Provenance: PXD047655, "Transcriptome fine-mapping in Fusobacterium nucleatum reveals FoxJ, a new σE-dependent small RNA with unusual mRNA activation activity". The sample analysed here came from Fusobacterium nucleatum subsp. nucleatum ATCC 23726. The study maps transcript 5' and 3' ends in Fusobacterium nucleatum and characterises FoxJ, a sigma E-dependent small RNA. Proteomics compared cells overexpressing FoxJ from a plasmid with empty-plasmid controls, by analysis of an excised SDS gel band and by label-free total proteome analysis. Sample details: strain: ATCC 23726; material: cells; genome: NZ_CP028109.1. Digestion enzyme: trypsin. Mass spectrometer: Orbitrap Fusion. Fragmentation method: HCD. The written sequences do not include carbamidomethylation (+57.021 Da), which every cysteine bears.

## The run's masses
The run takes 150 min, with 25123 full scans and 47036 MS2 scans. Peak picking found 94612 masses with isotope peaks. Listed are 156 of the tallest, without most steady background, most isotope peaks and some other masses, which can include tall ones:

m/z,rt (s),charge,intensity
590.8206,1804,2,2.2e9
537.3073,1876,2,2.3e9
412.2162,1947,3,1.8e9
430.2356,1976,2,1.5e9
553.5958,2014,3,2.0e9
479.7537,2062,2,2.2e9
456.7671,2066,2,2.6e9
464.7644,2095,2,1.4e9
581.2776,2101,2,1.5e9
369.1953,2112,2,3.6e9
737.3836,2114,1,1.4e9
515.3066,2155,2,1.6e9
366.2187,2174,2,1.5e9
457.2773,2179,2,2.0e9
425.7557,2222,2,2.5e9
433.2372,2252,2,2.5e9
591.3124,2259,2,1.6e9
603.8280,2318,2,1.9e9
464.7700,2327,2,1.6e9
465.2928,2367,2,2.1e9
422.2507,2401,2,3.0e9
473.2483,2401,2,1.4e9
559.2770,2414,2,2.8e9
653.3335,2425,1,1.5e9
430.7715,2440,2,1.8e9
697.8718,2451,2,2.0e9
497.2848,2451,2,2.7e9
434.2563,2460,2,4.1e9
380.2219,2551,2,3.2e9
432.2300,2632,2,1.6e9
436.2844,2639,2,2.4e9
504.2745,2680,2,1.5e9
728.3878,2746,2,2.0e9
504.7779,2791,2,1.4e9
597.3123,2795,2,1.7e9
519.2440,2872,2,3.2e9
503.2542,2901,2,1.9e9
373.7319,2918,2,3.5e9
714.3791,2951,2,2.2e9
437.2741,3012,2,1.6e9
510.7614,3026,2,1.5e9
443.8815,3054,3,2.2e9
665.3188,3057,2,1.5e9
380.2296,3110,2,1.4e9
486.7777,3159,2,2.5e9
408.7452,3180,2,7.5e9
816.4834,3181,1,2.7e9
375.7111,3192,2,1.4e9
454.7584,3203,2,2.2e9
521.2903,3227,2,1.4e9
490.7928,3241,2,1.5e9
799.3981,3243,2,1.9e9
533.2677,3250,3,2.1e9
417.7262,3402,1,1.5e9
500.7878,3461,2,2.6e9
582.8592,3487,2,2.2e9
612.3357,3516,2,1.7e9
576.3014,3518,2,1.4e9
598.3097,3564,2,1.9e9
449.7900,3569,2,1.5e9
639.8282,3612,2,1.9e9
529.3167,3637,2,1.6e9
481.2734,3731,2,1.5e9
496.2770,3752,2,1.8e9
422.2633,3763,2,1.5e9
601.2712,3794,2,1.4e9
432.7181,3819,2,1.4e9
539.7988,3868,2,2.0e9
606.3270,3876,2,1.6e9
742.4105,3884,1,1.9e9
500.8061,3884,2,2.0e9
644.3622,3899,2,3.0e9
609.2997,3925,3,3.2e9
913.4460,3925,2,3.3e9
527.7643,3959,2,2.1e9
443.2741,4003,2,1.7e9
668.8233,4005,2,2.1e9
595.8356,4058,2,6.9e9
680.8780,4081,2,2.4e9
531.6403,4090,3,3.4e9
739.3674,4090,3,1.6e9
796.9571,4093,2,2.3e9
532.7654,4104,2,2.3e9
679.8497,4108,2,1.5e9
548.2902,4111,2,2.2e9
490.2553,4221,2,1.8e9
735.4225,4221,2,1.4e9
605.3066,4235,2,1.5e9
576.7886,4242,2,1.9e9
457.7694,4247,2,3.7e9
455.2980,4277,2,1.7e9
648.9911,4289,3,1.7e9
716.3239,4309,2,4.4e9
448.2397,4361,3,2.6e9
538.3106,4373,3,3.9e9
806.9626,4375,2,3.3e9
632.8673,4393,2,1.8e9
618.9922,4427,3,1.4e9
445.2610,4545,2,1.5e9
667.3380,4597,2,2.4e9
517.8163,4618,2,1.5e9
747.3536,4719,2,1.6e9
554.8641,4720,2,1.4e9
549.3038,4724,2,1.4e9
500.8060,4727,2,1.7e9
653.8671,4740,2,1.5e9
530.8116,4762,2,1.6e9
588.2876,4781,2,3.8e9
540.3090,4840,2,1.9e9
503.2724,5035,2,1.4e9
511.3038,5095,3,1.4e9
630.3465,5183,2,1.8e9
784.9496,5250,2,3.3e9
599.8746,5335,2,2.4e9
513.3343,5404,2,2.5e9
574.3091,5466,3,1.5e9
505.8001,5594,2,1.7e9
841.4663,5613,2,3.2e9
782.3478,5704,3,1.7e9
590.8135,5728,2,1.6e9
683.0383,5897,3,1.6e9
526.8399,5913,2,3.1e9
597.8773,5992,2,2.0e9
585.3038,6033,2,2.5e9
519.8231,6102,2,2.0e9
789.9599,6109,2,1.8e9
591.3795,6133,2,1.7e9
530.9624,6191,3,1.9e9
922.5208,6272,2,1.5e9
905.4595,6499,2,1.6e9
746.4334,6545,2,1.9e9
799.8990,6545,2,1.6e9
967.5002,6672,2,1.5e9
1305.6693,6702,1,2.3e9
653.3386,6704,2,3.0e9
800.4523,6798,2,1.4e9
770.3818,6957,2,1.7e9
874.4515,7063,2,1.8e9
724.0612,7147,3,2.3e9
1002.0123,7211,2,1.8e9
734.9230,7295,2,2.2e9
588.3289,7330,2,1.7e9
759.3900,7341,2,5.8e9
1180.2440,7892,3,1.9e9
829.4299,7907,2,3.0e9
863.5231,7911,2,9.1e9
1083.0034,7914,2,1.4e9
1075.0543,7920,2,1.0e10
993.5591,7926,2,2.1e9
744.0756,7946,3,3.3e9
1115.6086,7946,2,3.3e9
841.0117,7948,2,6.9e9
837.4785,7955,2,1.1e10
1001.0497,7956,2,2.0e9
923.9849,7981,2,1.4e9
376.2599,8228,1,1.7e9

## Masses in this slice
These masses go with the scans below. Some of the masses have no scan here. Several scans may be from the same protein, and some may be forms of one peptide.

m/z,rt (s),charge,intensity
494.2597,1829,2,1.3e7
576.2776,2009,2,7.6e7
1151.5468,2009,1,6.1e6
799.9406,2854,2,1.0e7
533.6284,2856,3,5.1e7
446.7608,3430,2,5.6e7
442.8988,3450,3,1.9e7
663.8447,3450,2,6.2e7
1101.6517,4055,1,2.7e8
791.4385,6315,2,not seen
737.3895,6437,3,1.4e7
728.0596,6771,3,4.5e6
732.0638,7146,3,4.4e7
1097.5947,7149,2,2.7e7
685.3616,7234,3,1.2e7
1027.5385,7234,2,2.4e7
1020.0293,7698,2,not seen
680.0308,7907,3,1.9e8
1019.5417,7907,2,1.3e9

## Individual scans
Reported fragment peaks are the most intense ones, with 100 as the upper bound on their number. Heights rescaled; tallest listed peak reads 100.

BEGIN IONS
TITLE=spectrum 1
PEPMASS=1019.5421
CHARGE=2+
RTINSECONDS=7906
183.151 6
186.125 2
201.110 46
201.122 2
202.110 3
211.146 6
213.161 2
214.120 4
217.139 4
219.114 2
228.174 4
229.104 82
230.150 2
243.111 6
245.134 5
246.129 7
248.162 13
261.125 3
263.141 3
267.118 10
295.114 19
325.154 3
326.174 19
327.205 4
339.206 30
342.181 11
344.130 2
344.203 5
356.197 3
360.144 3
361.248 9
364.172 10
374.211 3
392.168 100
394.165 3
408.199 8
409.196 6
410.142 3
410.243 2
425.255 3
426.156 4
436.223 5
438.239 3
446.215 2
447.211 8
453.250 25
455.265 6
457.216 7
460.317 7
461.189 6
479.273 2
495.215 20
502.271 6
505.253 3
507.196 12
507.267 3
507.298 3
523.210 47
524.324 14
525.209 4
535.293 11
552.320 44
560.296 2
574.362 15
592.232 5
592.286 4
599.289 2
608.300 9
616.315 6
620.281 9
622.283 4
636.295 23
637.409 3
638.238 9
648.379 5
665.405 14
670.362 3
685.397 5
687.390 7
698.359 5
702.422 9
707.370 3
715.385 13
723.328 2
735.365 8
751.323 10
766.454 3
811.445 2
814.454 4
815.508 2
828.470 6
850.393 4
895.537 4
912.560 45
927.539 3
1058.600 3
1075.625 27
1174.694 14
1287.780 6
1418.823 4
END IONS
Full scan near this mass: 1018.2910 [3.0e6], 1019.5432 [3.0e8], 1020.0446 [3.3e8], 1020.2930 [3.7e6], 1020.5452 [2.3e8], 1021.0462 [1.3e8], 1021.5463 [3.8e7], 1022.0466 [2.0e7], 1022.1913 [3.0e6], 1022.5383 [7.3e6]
Candidate: DIPMYMIVYPLQNVITK, near certain, 99%
Peak assignments: 230.150 (y2-H2O), 248.162 (y2), 326.174 (b3), 327.205 (internal-NVI), 339.206 (internal-PLQ), 342.181 (internal-QNV), 344.203 (internal-MIV), 356.197 (internal-LQN), 361.248 (y3), 374.211 (internal-YPL), 392.168 (internal-PMY), 408.199 (internal-YMI), 426.156 (internal-MYM), 453.250 (internal-PLQN), 455.265 (internal-LQNV), 457.216 (b4), 460.317 (y4), 502.271 (internal-YPLQ), 505.253 (internal-IPMY), 507.267 (internal-YMIV), 523.210 (internal-PMYM), 552.320 (internal-PLQNV), 574.362 (y5), 592.286 (a5), 620.281 (b5), 636.295 (internal-PMYMI), 665.405 (internal-PLQNVI), 685.397 (y6-NH3), 702.422 (y6), 723.328 (a6), 735.365 (internal-PMYMIV), 751.323 (b6), 815.508 (y7), 895.537 (y8-NH3), 912.560 (y8), 1058.600 (y9-NH3), 1075.625 (y9), 1174.694 (y10), 1287.780 (y11), 1418.823 (y12)

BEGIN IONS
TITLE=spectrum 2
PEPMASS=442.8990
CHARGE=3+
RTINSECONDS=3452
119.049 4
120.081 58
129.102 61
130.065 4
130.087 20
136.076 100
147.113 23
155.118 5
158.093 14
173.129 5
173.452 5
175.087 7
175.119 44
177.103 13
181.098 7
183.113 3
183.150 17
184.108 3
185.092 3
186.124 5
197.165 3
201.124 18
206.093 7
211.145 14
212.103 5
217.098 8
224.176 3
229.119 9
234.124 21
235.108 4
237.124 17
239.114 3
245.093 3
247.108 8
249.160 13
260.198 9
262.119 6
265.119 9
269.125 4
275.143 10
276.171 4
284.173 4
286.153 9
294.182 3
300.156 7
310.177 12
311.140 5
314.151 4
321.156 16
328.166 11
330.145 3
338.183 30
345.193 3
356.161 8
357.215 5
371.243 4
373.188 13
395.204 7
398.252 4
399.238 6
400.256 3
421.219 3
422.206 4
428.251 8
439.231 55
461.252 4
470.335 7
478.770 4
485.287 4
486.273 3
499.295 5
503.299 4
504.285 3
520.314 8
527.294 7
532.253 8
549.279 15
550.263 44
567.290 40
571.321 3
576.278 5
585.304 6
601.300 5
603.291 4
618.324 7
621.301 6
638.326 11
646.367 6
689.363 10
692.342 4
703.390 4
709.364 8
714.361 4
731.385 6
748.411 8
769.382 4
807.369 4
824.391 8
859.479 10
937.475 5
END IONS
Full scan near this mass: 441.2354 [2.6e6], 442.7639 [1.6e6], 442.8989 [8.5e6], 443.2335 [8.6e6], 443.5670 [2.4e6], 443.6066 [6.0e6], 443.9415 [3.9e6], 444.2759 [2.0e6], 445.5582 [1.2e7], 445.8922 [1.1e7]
Candidate: NFKLDAAQTYR, near certain, 99%
Peak assignments: 120.081 (Imm-F), 136.076 (Imm-Y), 158.093 (y1-NH3), 175.119 (y1), 201.124 (internal-LD-CO), 229.119 (internal-LD), 234.124 (a2), 237.124 (internal-TY-CO), 245.093 (b2-NH3), 247.108 (internal-TY-H2O), 262.119 (b2), 265.119 (internal-TY), 275.143 (y4-H2O++), 276.171 (internal-FK), 300.156 (internal-LDA), 321.156 (y2-NH3), 338.183 (y2), 357.215 (internal-KLD), 373.188 (b3-NH3), 421.219 (y3-H2O), 422.206 (y3-NH3), 428.251 (internal-KLDA), 439.231 (y3), 485.287 (b4-H2O), 486.273 (b4-NH3), 503.299 (b4), 504.285 (internal-FKLD), 549.279 (y4-H2O), 550.263 (y4-NH3), 567.290 (y4), 601.300 (b5-NH3), 618.324 (b5), 621.301 (y5-NH3), 638.326 (y5), 689.363 (b6), 692.342 (y6-NH3), 709.364 (y6), 807.369 (y7-NH3), 824.391 (y7), 937.475 (y8)

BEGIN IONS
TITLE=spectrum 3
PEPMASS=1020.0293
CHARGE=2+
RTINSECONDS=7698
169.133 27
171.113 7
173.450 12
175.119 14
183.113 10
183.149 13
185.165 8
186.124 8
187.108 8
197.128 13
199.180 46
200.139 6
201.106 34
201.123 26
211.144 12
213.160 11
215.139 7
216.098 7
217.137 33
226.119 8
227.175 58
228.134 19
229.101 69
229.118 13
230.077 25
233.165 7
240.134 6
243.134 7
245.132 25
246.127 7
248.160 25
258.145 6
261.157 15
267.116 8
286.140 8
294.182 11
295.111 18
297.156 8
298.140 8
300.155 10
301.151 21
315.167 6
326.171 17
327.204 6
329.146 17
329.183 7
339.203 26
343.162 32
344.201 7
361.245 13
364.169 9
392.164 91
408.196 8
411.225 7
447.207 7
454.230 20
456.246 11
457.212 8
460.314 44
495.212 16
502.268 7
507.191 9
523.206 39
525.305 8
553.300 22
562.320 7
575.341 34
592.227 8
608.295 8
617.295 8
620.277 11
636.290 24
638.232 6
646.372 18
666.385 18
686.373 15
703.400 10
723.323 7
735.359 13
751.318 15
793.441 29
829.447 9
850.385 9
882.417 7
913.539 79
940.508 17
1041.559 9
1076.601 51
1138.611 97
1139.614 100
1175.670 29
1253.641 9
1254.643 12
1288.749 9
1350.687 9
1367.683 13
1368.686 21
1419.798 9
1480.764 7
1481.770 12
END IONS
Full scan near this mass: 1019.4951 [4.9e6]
Relative to scan 1, the neutral mass is about 0.97 Da heavier. Shared peaks include that scan's b3, b4, b5, b6, y2, y3 and y4. Moved by the same mass: that scan's y5 to 575.341, y6 to 703.400, y8 to 913.539, y9 to 1076.601, y10 to 1175.670.
Candidate: DIPMYMIVYPLQN[Deamidated]VITK, near certain, 99%
Peak assignments: 201.123 (a2), 229.118 (b2), 248.160 (y2), 326.171 (b3), 339.203 (internal-PLQ), 343.162 (internal-QN[Deamidated]V), 344.201 (internal-MIV), 361.245 (y3), 392.164 (internal-PMY), 408.196 (internal-YMI), 454.230 (internal-PLQN[Deamidated]), 456.246 (internal-LQN[Deamidated]V), 457.212 (b4), 460.314 (y4), 502.268 (internal-YPLQ), 523.206 (internal-PMYM), 553.300 (internal-PLQN[Deamidated]V), 575.341 (y5), 620.277 (b5), 636.290 (internal-PMYMI), 666.385 (internal-PLQN[Deamidated]VI), 686.373 (y6-NH3), 703.400 (y6), 723.323 (a6), 735.359 (internal-PMYMIV), 751.318 (b6), 913.539 (y8), 1076.601 (y9), 1175.670 (y10), 1288.749 (y11), 1419.798 (y12)

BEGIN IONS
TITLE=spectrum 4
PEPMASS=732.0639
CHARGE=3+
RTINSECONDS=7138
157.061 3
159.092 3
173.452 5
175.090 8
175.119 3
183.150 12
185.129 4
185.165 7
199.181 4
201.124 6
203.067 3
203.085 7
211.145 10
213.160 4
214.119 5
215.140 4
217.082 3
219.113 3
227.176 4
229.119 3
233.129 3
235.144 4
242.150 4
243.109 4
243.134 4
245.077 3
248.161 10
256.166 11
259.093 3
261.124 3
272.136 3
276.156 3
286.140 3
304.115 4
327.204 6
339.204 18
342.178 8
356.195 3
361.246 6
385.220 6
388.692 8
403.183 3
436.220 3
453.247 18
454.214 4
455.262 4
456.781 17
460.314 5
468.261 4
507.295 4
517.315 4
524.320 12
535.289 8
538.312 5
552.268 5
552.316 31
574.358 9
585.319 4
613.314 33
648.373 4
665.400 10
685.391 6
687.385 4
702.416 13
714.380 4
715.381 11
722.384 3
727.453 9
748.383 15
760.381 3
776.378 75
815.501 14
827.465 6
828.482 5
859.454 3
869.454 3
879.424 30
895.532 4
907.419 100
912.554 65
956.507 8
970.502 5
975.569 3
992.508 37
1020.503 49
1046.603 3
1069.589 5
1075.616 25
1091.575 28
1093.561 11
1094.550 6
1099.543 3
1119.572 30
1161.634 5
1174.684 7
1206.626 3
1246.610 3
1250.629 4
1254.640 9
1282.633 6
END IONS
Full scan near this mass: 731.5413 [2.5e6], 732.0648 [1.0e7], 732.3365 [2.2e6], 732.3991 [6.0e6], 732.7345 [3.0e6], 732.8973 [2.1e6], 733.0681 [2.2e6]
Relative to scan 1, the neutral mass is about 156.10 Da heavier. Shared peaks include scan 1's y3, y4, y5, y6, y7, y8, y9 and y10. Shifted by that mass: scan 1's b4 to 613.314 (b5 here), b5 to 776.378 (b6 here), b6 to 907.419 (b7 here).
Candidate: RDIPMYMIVYPLQNVITK, near certain, 99%
Peak assignments: 183.150 (internal-IP-CO), 185.165 (internal-IV-CO), 201.124 (internal-DI-CO), 211.145 (internal-IP), 213.160 (internal-IV), 214.119 (internal-NV), 215.140 (internal-IT), 229.119 (internal-DI), 233.129 (b4-NH3++), 242.150 (internal-LQ), 243.109 (internal-QN), 248.161 (y2), 261.124 (internal-YP), 272.136 (b2), 327.204 (internal-NVI), 339.204 (internal-PLQ), 342.178 (internal-QNV), 356.195 (internal-LQN), 361.246 (y3), 385.220 (b3), 388.692 (b6++), 453.247 (internal-PLQN), 454.214 (b7++), 455.262 (internal-LQNV), 456.781 (y8++), 460.314 (y4), 538.312 (y9++), 552.316 (internal-PLQNV), 574.358 (y5), 585.319 (a5), 613.314 (b5), 665.400 (internal-PLQNVI), 685.391 (y6-NH3), 702.416 (y6), 748.383 (a6), 776.378 (b6), 815.501 (y7), 879.424 (a7), 895.532 (y8-NH3), 907.419 (b7), 912.554 (y8), 992.508 (a8), 1020.503 (b8), 1075.616 (y9), 1091.575 (a9), 1119.572 (b9), 1174.684 (y10), 1254.640 (a10), 1282.633 (b10)

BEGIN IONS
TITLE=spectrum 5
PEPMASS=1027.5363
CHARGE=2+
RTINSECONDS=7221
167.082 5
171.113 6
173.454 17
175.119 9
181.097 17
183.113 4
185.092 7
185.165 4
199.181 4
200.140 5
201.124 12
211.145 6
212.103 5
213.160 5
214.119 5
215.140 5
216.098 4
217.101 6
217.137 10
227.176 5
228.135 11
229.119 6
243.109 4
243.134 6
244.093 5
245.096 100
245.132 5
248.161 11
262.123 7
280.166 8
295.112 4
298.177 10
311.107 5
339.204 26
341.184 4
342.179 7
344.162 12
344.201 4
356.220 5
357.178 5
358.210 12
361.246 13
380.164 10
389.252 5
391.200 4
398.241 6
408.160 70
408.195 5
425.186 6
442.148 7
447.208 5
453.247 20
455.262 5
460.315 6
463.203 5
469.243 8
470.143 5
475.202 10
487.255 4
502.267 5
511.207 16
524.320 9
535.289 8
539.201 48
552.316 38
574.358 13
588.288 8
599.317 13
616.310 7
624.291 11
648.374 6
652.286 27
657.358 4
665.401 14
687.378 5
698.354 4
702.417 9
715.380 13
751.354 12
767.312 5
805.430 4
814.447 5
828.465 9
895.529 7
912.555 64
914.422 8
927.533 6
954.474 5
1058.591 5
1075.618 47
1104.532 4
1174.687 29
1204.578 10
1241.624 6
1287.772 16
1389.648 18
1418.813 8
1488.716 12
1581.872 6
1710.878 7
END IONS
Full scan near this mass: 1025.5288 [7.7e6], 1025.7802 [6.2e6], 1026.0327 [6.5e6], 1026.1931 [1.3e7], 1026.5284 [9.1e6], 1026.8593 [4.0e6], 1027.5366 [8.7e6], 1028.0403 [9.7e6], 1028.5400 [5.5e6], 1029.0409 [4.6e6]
Compared with scan 1, the neutral mass is about 15.99 Da heavier. Shared peaks include that scan's y4, y5, y6, y8, y9, y10, y11 and y12. Shifted by that mass: scan 1's b6 to 767.312.
Candidate: DIPM[Oxidation]YMIVYPLQNVITK, very likely, 95%
Peak assignments: 201.124 (a2), 229.119 (b2), 248.161 (y2), 298.177 (a3), 339.204 (internal-PLQ), 342.179 (internal-QNV), 344.201 (internal-MIV), 361.246 (y3), 408.160 (internal-PM[Oxidation]Y), 408.195 (internal-YMI), 442.148 (internal-M[Oxidation]YM), 453.247 (internal-PLQN), 455.262 (internal-LQNV), 460.315 (y4), 502.267 (internal-YPLQ), 539.201 (internal-PM[Oxidation]YM), 552.316 (internal-PLQNV), 574.358 (y5), 652.286 (internal-PM[Oxidation]YMI), 665.401 (internal-PLQNVI), 702.417 (y6), 751.354 (internal-PM[Oxidation]YMIV), 767.312 (b6), 895.529 (y8-NH3), 912.555 (y8), 1058.591 (y9-NH3), 1075.618 (y9), 1174.687 (y10), 1287.772 (y11), 1418.813 (y12), 1581.872 (y13)

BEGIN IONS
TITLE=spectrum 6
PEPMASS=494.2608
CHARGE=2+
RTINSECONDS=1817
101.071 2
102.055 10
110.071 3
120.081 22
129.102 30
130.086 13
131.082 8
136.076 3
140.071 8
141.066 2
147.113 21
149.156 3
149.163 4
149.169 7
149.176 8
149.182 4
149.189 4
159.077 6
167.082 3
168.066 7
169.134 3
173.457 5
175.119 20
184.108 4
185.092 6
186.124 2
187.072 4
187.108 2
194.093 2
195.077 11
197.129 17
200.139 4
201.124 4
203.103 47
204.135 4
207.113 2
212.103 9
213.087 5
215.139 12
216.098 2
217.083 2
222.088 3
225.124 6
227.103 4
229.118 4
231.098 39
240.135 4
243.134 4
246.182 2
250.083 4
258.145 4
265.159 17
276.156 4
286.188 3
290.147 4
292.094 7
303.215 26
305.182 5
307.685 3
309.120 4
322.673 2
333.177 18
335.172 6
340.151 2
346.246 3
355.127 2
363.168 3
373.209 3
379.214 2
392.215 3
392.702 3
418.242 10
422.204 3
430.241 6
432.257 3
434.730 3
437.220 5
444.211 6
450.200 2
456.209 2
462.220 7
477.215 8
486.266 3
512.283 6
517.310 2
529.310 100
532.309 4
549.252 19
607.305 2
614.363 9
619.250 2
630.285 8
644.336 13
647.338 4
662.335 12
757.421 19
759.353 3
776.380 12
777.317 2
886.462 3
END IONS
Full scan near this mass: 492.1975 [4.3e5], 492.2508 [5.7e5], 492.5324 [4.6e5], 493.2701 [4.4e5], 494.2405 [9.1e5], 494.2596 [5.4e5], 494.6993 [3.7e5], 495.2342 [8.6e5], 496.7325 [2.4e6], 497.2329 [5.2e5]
Candidate: TELDPEKR, near certain, 99%
Peak assignments: 102.055 (Imm-E), 175.119 (y1), 203.103 (a2), 213.087 (b2-H2O), 231.098 (b2), 265.159 (y4++), 286.188 (y2-NH3), 303.215 (y2), 322.673 (y5++), 379.214 (y6++), 432.257 (y3), 434.730 (y7-H2O++), 512.283 (y4-NH3), 529.310 (y4), 644.336 (y5), 757.421 (y6), 886.462 (y7)
Probably co-isolated: NPNLSEGEK/2 at m/z 494.24, with 147.113 (y1), 212.103 (b2), 276.156 (y2), 333.177 (y3), 462.220 (y4), 549.252 (y5), 662.335 (y6), 776.380 (y7)

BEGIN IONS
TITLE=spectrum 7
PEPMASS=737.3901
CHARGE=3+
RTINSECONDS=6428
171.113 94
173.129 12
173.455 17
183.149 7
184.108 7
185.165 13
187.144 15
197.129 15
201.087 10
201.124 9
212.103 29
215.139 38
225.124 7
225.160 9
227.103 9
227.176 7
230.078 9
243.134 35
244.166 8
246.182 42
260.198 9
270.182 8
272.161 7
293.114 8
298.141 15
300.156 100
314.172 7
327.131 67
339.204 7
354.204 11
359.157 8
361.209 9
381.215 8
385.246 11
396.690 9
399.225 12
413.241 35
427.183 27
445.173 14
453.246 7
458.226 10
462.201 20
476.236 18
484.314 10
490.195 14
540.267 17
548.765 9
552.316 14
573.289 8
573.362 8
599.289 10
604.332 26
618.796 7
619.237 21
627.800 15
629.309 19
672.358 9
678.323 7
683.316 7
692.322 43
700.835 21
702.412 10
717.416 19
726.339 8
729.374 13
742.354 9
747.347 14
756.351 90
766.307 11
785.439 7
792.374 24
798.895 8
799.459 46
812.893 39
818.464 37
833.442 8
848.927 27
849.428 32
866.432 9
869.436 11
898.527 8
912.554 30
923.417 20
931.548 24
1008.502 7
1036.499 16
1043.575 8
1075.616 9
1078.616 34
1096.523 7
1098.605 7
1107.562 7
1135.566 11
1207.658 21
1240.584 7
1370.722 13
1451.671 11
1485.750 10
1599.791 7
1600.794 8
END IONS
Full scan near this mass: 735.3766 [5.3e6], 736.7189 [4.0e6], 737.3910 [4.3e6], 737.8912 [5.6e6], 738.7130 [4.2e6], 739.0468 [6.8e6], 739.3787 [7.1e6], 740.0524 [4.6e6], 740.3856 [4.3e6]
Against scan 4, the neutral mass is about 15.98 Da heavier. Shared peaks include that scan's y6, y8 and y9. Shifted by that mass, divided by the ion's charge: that scan's b6 to 792.374, b6++ to 396.690, b7 to 923.417, b8 to 1036.499, b9 to 1135.566.
Candidate: RDIPM[Oxidation]YMIVYPLQNVITK, very likely, 90%
Peak assignments: 184.108 (b3-H2O++), 396.690 (b6++), 629.309 (b5), 702.412 (y6), 792.374 (b6), 912.554 (y8), 923.417 (b7), 1008.502 (a8), 1036.499 (b8), 1075.616 (y9), 1135.566 (b9)
Probably co-isolated: GLELVPNDYEFLTLKDDVK/3 at m/z 736.72, with 171.113 (b2), 246.182 (y2), 300.156 (b3), 361.209 (y3), 413.241 (b4), 476.236 (y4), 604.332 (y5), 717.416 (y6), 818.464 (y7), 931.548 (y8), 1078.616 (y9), 1207.658 (y10), 1370.722 (y11), 1485.750 (y12), 1599.791 (y13)

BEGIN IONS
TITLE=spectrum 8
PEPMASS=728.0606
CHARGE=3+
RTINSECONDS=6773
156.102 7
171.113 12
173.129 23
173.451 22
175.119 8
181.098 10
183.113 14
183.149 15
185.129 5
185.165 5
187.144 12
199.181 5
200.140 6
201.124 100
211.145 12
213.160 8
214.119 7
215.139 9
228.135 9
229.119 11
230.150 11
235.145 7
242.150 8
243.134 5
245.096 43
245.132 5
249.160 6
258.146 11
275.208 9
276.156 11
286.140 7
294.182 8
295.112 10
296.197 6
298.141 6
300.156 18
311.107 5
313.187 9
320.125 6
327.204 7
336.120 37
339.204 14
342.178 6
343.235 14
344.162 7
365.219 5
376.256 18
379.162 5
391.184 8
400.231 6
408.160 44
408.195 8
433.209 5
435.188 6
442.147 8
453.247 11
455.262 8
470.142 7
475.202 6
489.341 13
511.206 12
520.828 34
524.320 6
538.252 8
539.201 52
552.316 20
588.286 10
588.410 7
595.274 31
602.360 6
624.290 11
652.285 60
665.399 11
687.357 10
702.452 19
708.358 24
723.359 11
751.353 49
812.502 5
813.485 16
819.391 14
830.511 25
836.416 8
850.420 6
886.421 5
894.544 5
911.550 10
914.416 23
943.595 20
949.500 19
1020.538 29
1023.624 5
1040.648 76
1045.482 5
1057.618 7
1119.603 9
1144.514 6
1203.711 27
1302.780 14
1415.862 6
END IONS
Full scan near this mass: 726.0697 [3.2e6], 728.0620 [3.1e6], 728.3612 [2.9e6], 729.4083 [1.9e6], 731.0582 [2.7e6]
Relative to scan 5, this peptide measures about 128.10 Da heavier. Shared peaks include scan 5's b2. Shifted by that mass: that scan's y2 to 376.256 (y3 here), y3 to 489.341 (y4 here), y4 to 588.410 (y5 here), y5 to 702.452 (y6 here), y6 to 830.511 (y7 here).
Candidate: DIPM[Oxidation]YMIVYPLQNVITKK, toss-up, 55% or DIPMYM[Oxidation]IVYPLQNVITKK, toss-up, 45%
The doubt is over which residue is modified.
Peak assignments, taking the likeliest candidate: 201.124 (a2), 229.119 (b2), 275.208 (y2), 327.204 (internal-NVI), 339.204 (internal-PLQ), 342.178 (internal-QNV), 343.235 (internal-ITK), 376.256 (y3), 408.160 (internal-PM[Oxidation]Y), 408.195 (internal-YMI), 442.147 (internal-M[Oxidation]YM), 453.247 (internal-PLQN), 455.262 (internal-LQNV), 489.341 (y4), 520.828 (y9++), 539.201 (internal-PM[Oxidation]YM), 552.316 (internal-PLQNV), 588.410 (y5), 602.360 (y10++), 652.285 (internal-PM[Oxidation]YMI), 665.399 (internal-PLQNVI), 702.452 (y6), 751.353 (internal-PM[Oxidation]YMIV), 812.502 (y7-H2O), 813.485 (y7-NH3), 830.511 (y7), 943.595 (y8), 1023.624 (y9-NH3), 1040.648 (y9), 1203.711 (y10), 1302.780 (y11), 1415.862 (y12)

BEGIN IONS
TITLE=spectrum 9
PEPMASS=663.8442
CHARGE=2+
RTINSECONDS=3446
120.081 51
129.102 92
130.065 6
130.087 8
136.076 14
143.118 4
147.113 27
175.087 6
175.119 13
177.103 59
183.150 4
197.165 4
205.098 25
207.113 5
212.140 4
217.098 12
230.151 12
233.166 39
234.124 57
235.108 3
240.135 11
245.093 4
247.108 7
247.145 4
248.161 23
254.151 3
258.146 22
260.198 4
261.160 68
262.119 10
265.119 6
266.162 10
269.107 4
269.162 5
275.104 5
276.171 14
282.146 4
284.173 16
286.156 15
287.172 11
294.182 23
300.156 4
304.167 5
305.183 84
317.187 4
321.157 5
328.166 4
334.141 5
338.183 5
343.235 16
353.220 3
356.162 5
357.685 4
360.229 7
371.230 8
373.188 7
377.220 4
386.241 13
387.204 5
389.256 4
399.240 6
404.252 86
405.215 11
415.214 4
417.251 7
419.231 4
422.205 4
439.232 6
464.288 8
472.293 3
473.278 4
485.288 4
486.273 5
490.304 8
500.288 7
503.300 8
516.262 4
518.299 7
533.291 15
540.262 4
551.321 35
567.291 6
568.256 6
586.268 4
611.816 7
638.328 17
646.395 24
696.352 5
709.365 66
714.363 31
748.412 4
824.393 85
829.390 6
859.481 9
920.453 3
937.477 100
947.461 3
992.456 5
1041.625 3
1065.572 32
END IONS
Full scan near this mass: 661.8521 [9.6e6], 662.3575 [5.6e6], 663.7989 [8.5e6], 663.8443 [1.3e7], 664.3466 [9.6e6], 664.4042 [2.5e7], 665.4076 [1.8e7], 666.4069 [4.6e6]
Same neutral mass as scan 2, in a different charge state and at about the same time. Shared peaks include that scan's y1, y2, y3, y4, y5, y6, y7 and y8.
Candidate: NFKLDAAQTYR, near certain, 99%
Peak assignments: 120.081 (Imm-F), 136.076 (Imm-Y), 175.119 (y1), 234.124 (a2), 245.093 (b2-NH3), 262.119 (b2), 300.156 (internal-LDA), 321.157 (y2-NH3), 338.183 (y2), 373.188 (b3-NH3), 389.256 (internal-FKL), 422.205 (y3-NH3), 439.232 (y3), 485.288 (b4-H2O), 486.273 (b4-NH3), 503.300 (b4), 533.291 (y9++), 567.291 (y4), 638.328 (y5), 709.365 (y6), 824.393 (y7), 920.453 (y8-NH3), 937.477 (y8), 1065.572 (y9)
Probably co-isolated: GFEYDPTTMHK/2 at m/z 663.30, with 147.113 (y1), 205.098 (b2), 284.173 (y2), 334.141 (b3), 415.214 (y3), 516.262 (y4), 714.363 (y6), 829.390 (y7), 992.456 (y8)

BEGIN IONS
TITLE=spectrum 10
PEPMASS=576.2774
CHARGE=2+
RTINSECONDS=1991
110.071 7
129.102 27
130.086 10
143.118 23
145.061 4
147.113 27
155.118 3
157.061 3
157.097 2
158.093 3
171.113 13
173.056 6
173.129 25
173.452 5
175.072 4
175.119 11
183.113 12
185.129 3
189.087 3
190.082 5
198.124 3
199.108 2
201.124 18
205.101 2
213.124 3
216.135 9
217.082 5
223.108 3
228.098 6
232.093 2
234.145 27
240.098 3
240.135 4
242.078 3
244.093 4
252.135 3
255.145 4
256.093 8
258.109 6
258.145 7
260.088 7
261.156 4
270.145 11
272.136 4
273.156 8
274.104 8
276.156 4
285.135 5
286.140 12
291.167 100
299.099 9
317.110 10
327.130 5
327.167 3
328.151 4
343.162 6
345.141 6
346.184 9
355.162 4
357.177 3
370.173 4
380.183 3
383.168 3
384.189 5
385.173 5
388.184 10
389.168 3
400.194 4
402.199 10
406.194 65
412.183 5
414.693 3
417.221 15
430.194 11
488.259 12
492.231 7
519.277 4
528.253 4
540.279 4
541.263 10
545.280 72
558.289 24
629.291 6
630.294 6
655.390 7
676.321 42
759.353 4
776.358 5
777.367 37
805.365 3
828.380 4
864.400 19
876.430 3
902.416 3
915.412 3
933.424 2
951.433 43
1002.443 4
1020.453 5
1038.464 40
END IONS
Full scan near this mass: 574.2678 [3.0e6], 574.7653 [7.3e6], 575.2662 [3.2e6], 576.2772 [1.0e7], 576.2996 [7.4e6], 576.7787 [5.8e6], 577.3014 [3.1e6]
Candidate: ISSSTMGAAGNR, near certain, 99%
Peak assignments: 158.093 (y1-NH3), 173.129 (a2), 175.119 (y1), 183.113 (b2-H2O), 201.124 (b2), 270.145 (b3-H2O), 272.136 (y2-NH3), 346.184 (y3), 357.177 (b4-H2O), 380.183 (y8-H2O++), 400.194 (y4-NH3), 417.221 (y4), 488.259 (y5), 528.253 (y6-NH3), 545.280 (y6), 676.321 (y7), 759.353 (y8-H2O), 777.367 (y8), 864.400 (y9), 933.424 (y10-H2O), 951.433 (y10), 1020.453 (y11-H2O), 1038.464 (y11)

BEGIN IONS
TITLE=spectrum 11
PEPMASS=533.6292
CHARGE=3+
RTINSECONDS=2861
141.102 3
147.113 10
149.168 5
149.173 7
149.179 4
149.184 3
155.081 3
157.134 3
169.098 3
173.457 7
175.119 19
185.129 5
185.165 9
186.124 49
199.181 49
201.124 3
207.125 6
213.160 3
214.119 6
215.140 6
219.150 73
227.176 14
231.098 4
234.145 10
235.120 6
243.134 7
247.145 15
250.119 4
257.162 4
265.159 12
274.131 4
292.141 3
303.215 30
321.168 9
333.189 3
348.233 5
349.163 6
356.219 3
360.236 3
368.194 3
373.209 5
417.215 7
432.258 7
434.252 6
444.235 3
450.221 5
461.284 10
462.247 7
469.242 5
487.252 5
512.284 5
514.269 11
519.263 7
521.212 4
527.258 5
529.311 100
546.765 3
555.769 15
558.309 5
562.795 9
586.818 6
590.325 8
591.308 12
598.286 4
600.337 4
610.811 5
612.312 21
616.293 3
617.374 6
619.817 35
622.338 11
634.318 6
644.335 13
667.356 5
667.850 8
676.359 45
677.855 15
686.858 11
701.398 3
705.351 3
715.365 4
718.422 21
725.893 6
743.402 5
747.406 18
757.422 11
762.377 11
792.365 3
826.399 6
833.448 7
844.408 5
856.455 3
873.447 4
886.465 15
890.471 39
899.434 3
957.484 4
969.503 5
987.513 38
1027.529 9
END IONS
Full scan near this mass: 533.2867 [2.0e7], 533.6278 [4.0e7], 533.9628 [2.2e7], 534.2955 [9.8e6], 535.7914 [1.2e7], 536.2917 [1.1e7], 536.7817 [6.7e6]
Compared with scan 6, this peptide measures about 611.36 Da heavier. Recurring here: that scan's y1, y2, y3, y4, y4++, y5, y6 and y7.
Candidate: LLEAGKTELDPEKR, near certain, 99%
Peak assignments: 175.119 (y1), 199.181 (a2), 227.176 (b2), 257.162 (internal-AGK), 265.159 (y4++), 303.215 (y2), 356.219 (b3), 432.258 (y3), 512.284 (y4-NH3), 529.311 (y4), 558.309 (y9++), 586.818 (y10++), 622.338 (y11++), 644.335 (y5), 677.855 (y12-H2O++), 686.858 (y12++), 743.402 (y13++), 757.422 (y6), 886.465 (y7), 969.503 (y8-H2O), 987.513 (y8)
Probably co-isolated: FVIGGPHGDTGVTGRK/3 at m/z 533.29, with 147.113 (y1), 247.145 (b2), 360.236 (y3), 461.284 (y4), 617.374 (y6), 718.422 (y7), 833.448 (y8), 890.471 (y9), 1027.529 (y10)

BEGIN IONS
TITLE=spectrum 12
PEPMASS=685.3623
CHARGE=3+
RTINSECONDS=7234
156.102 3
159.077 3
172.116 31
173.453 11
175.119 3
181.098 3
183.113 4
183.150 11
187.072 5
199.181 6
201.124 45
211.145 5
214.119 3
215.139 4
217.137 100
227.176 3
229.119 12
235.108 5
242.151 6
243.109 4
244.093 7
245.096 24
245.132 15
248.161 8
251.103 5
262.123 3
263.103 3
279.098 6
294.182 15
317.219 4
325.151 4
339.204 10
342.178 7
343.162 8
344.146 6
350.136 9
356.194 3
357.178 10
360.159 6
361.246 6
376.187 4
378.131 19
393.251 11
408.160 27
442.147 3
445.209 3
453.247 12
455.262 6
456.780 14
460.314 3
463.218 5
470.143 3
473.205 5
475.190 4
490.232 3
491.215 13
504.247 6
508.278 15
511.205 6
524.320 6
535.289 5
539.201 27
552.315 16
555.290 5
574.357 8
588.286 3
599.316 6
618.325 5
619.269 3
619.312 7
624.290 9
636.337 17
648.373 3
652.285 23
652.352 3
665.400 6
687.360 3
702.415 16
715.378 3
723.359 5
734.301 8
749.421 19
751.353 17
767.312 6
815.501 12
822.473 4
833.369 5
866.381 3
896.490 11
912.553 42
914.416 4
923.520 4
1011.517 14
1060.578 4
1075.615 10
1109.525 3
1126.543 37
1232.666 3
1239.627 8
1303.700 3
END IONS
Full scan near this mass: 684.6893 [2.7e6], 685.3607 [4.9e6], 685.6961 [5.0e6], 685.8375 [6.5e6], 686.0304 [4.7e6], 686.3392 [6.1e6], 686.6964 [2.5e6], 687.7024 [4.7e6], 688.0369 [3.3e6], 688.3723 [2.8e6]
The same neutral mass as scan 5, at another charge and at about the same time. Shared peaks include scan 5's b6, y2, y3, y4, y5, y6, y8 and y9.
Candidate: DIPM[Oxidation]YMIVYPLQNVITK, very likely, 85% or DIPMYM[Oxidation]IVYPLQNVITK, long shot, 10%
The doubt is over which residue is modified.
Peak assignments, taking the likeliest candidate: 201.124 (a2), 229.119 (b2), 248.161 (y2), 361.246 (y3), 445.209 (a4), 456.780 (y8++), 460.314 (y4), 473.205 (b4), 574.357 (y5), 702.415 (y6), 767.312 (b6), 815.501 (y7), 912.553 (y8), 1075.615 (y9)
Probably co-isolated: MLDDFIQDVFK/2 at m/z 685.84, with 245.132 (b2), 294.182 (y2), 360.159 (b3), 393.251 (y3), 475.190 (b4), 508.278 (y4), 636.337 (y5), 749.421 (y6), 896.490 (y7), 1011.517 (y8), 1126.543 (y9), 1239.627 (y10)

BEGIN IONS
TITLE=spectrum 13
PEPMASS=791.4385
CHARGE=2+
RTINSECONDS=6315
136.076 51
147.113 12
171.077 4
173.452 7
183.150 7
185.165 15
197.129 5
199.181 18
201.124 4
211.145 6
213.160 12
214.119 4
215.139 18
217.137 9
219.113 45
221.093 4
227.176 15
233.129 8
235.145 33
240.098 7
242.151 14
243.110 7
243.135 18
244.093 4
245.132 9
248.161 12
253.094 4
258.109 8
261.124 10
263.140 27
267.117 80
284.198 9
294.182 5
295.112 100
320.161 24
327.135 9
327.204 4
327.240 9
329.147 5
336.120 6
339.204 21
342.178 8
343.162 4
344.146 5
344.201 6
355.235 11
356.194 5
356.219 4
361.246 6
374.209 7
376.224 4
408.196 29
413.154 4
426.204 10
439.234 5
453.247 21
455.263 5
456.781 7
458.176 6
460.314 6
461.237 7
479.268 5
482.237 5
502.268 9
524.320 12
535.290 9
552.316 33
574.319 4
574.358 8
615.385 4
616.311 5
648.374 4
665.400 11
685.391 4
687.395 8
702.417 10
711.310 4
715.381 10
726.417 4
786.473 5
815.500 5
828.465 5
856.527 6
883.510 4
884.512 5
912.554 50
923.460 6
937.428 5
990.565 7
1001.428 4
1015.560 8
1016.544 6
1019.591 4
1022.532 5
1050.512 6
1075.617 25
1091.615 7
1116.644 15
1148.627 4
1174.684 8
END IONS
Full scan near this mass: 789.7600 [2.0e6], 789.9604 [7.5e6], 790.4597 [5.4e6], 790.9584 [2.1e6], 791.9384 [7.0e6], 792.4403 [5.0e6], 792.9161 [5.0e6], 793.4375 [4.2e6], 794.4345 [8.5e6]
Against scan 1, this peptide measures about 456.21 Da lighter. The peaks in common include that scan's y3, y4, y5, y6, y7, y8, y9 and y10. Shifted by that mass: that scan's b6 to 295.112 (b2 here).
Candidate: YMIVYPLQNVITK, near certain, 99%
Peak assignments: 136.076 (Imm-Y), 147.113 (y1), 248.161 (y2), 267.117 (a2), 295.112 (b2), 327.204 (internal-NVI), 339.204 (internal-PLQ), 342.178 (internal-QNV), 344.201 (internal-MIV), 356.194 (internal-LQN), 361.246 (y3), 374.209 (internal-YPL), 376.224 (internal-IVY), 408.196 (b3), 453.247 (internal-PLQN), 455.263 (internal-LQNV), 456.781 (y8++), 460.314 (y4), 502.268 (internal-YPLQ), 552.316 (internal-PLQNV), 574.358 (y5), 665.400 (internal-PLQNVI), 685.391 (y6-NH3), 702.417 (y6), 815.500 (y7), 912.554 (y8), 1075.617 (y9), 1174.684 (y10)

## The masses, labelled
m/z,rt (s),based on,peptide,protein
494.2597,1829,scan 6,TELDPEKR,oppA3
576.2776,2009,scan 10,ISSSTMGAAGNR,oppA3
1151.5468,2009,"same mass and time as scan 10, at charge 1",ISSSTMGAAGNR,oppA3
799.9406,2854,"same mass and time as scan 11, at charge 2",LLEAGKTELDPEKR,oppA3
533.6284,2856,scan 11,LLEAGKTELDPEKR,oppA3
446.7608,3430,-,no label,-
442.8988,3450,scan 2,NFKLDAAQTYR,oppA3
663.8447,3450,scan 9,NFKLDAAQTYR,oppA3
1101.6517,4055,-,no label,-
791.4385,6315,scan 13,YMIVYPLQNVITK,oppA3
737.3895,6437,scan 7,RDIPM[Oxidation]YMIVYPLQNVITK,oppA3
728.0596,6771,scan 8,DIPM[Oxidation]YMIVYPLQNVITKK (site uncertain),oppA3
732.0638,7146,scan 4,RDIPMYMIVYPLQNVITK,oppA3
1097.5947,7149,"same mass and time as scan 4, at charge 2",RDIPMYMIVYPLQNVITK,oppA3
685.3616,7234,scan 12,DIPM[Oxidation]YMIVYPLQNVITK (site uncertain),oppA3
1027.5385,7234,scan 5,DIPM[Oxidation]YMIVYPLQNVITK,oppA3
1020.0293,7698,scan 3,DIPMYMIVYPLQN[Deamidated]VITK,oppA3
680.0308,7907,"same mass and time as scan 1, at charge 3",DIPMYMIVYPLQNVITK,oppA3
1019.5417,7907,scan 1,DIPMYMIVYPLQNVITK,oppA3

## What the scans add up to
- Scans 1, 2, 3, 4, 5, 6, 7, 8, 9, 10, 11, 12 and 13: 8 peptides of ABC transporter, substrate-binding protein, family 5 (oppA3, D5RBV3). These scans cover residues 423-434, 445-458, 471-489 and 493-503 of its 511 residues.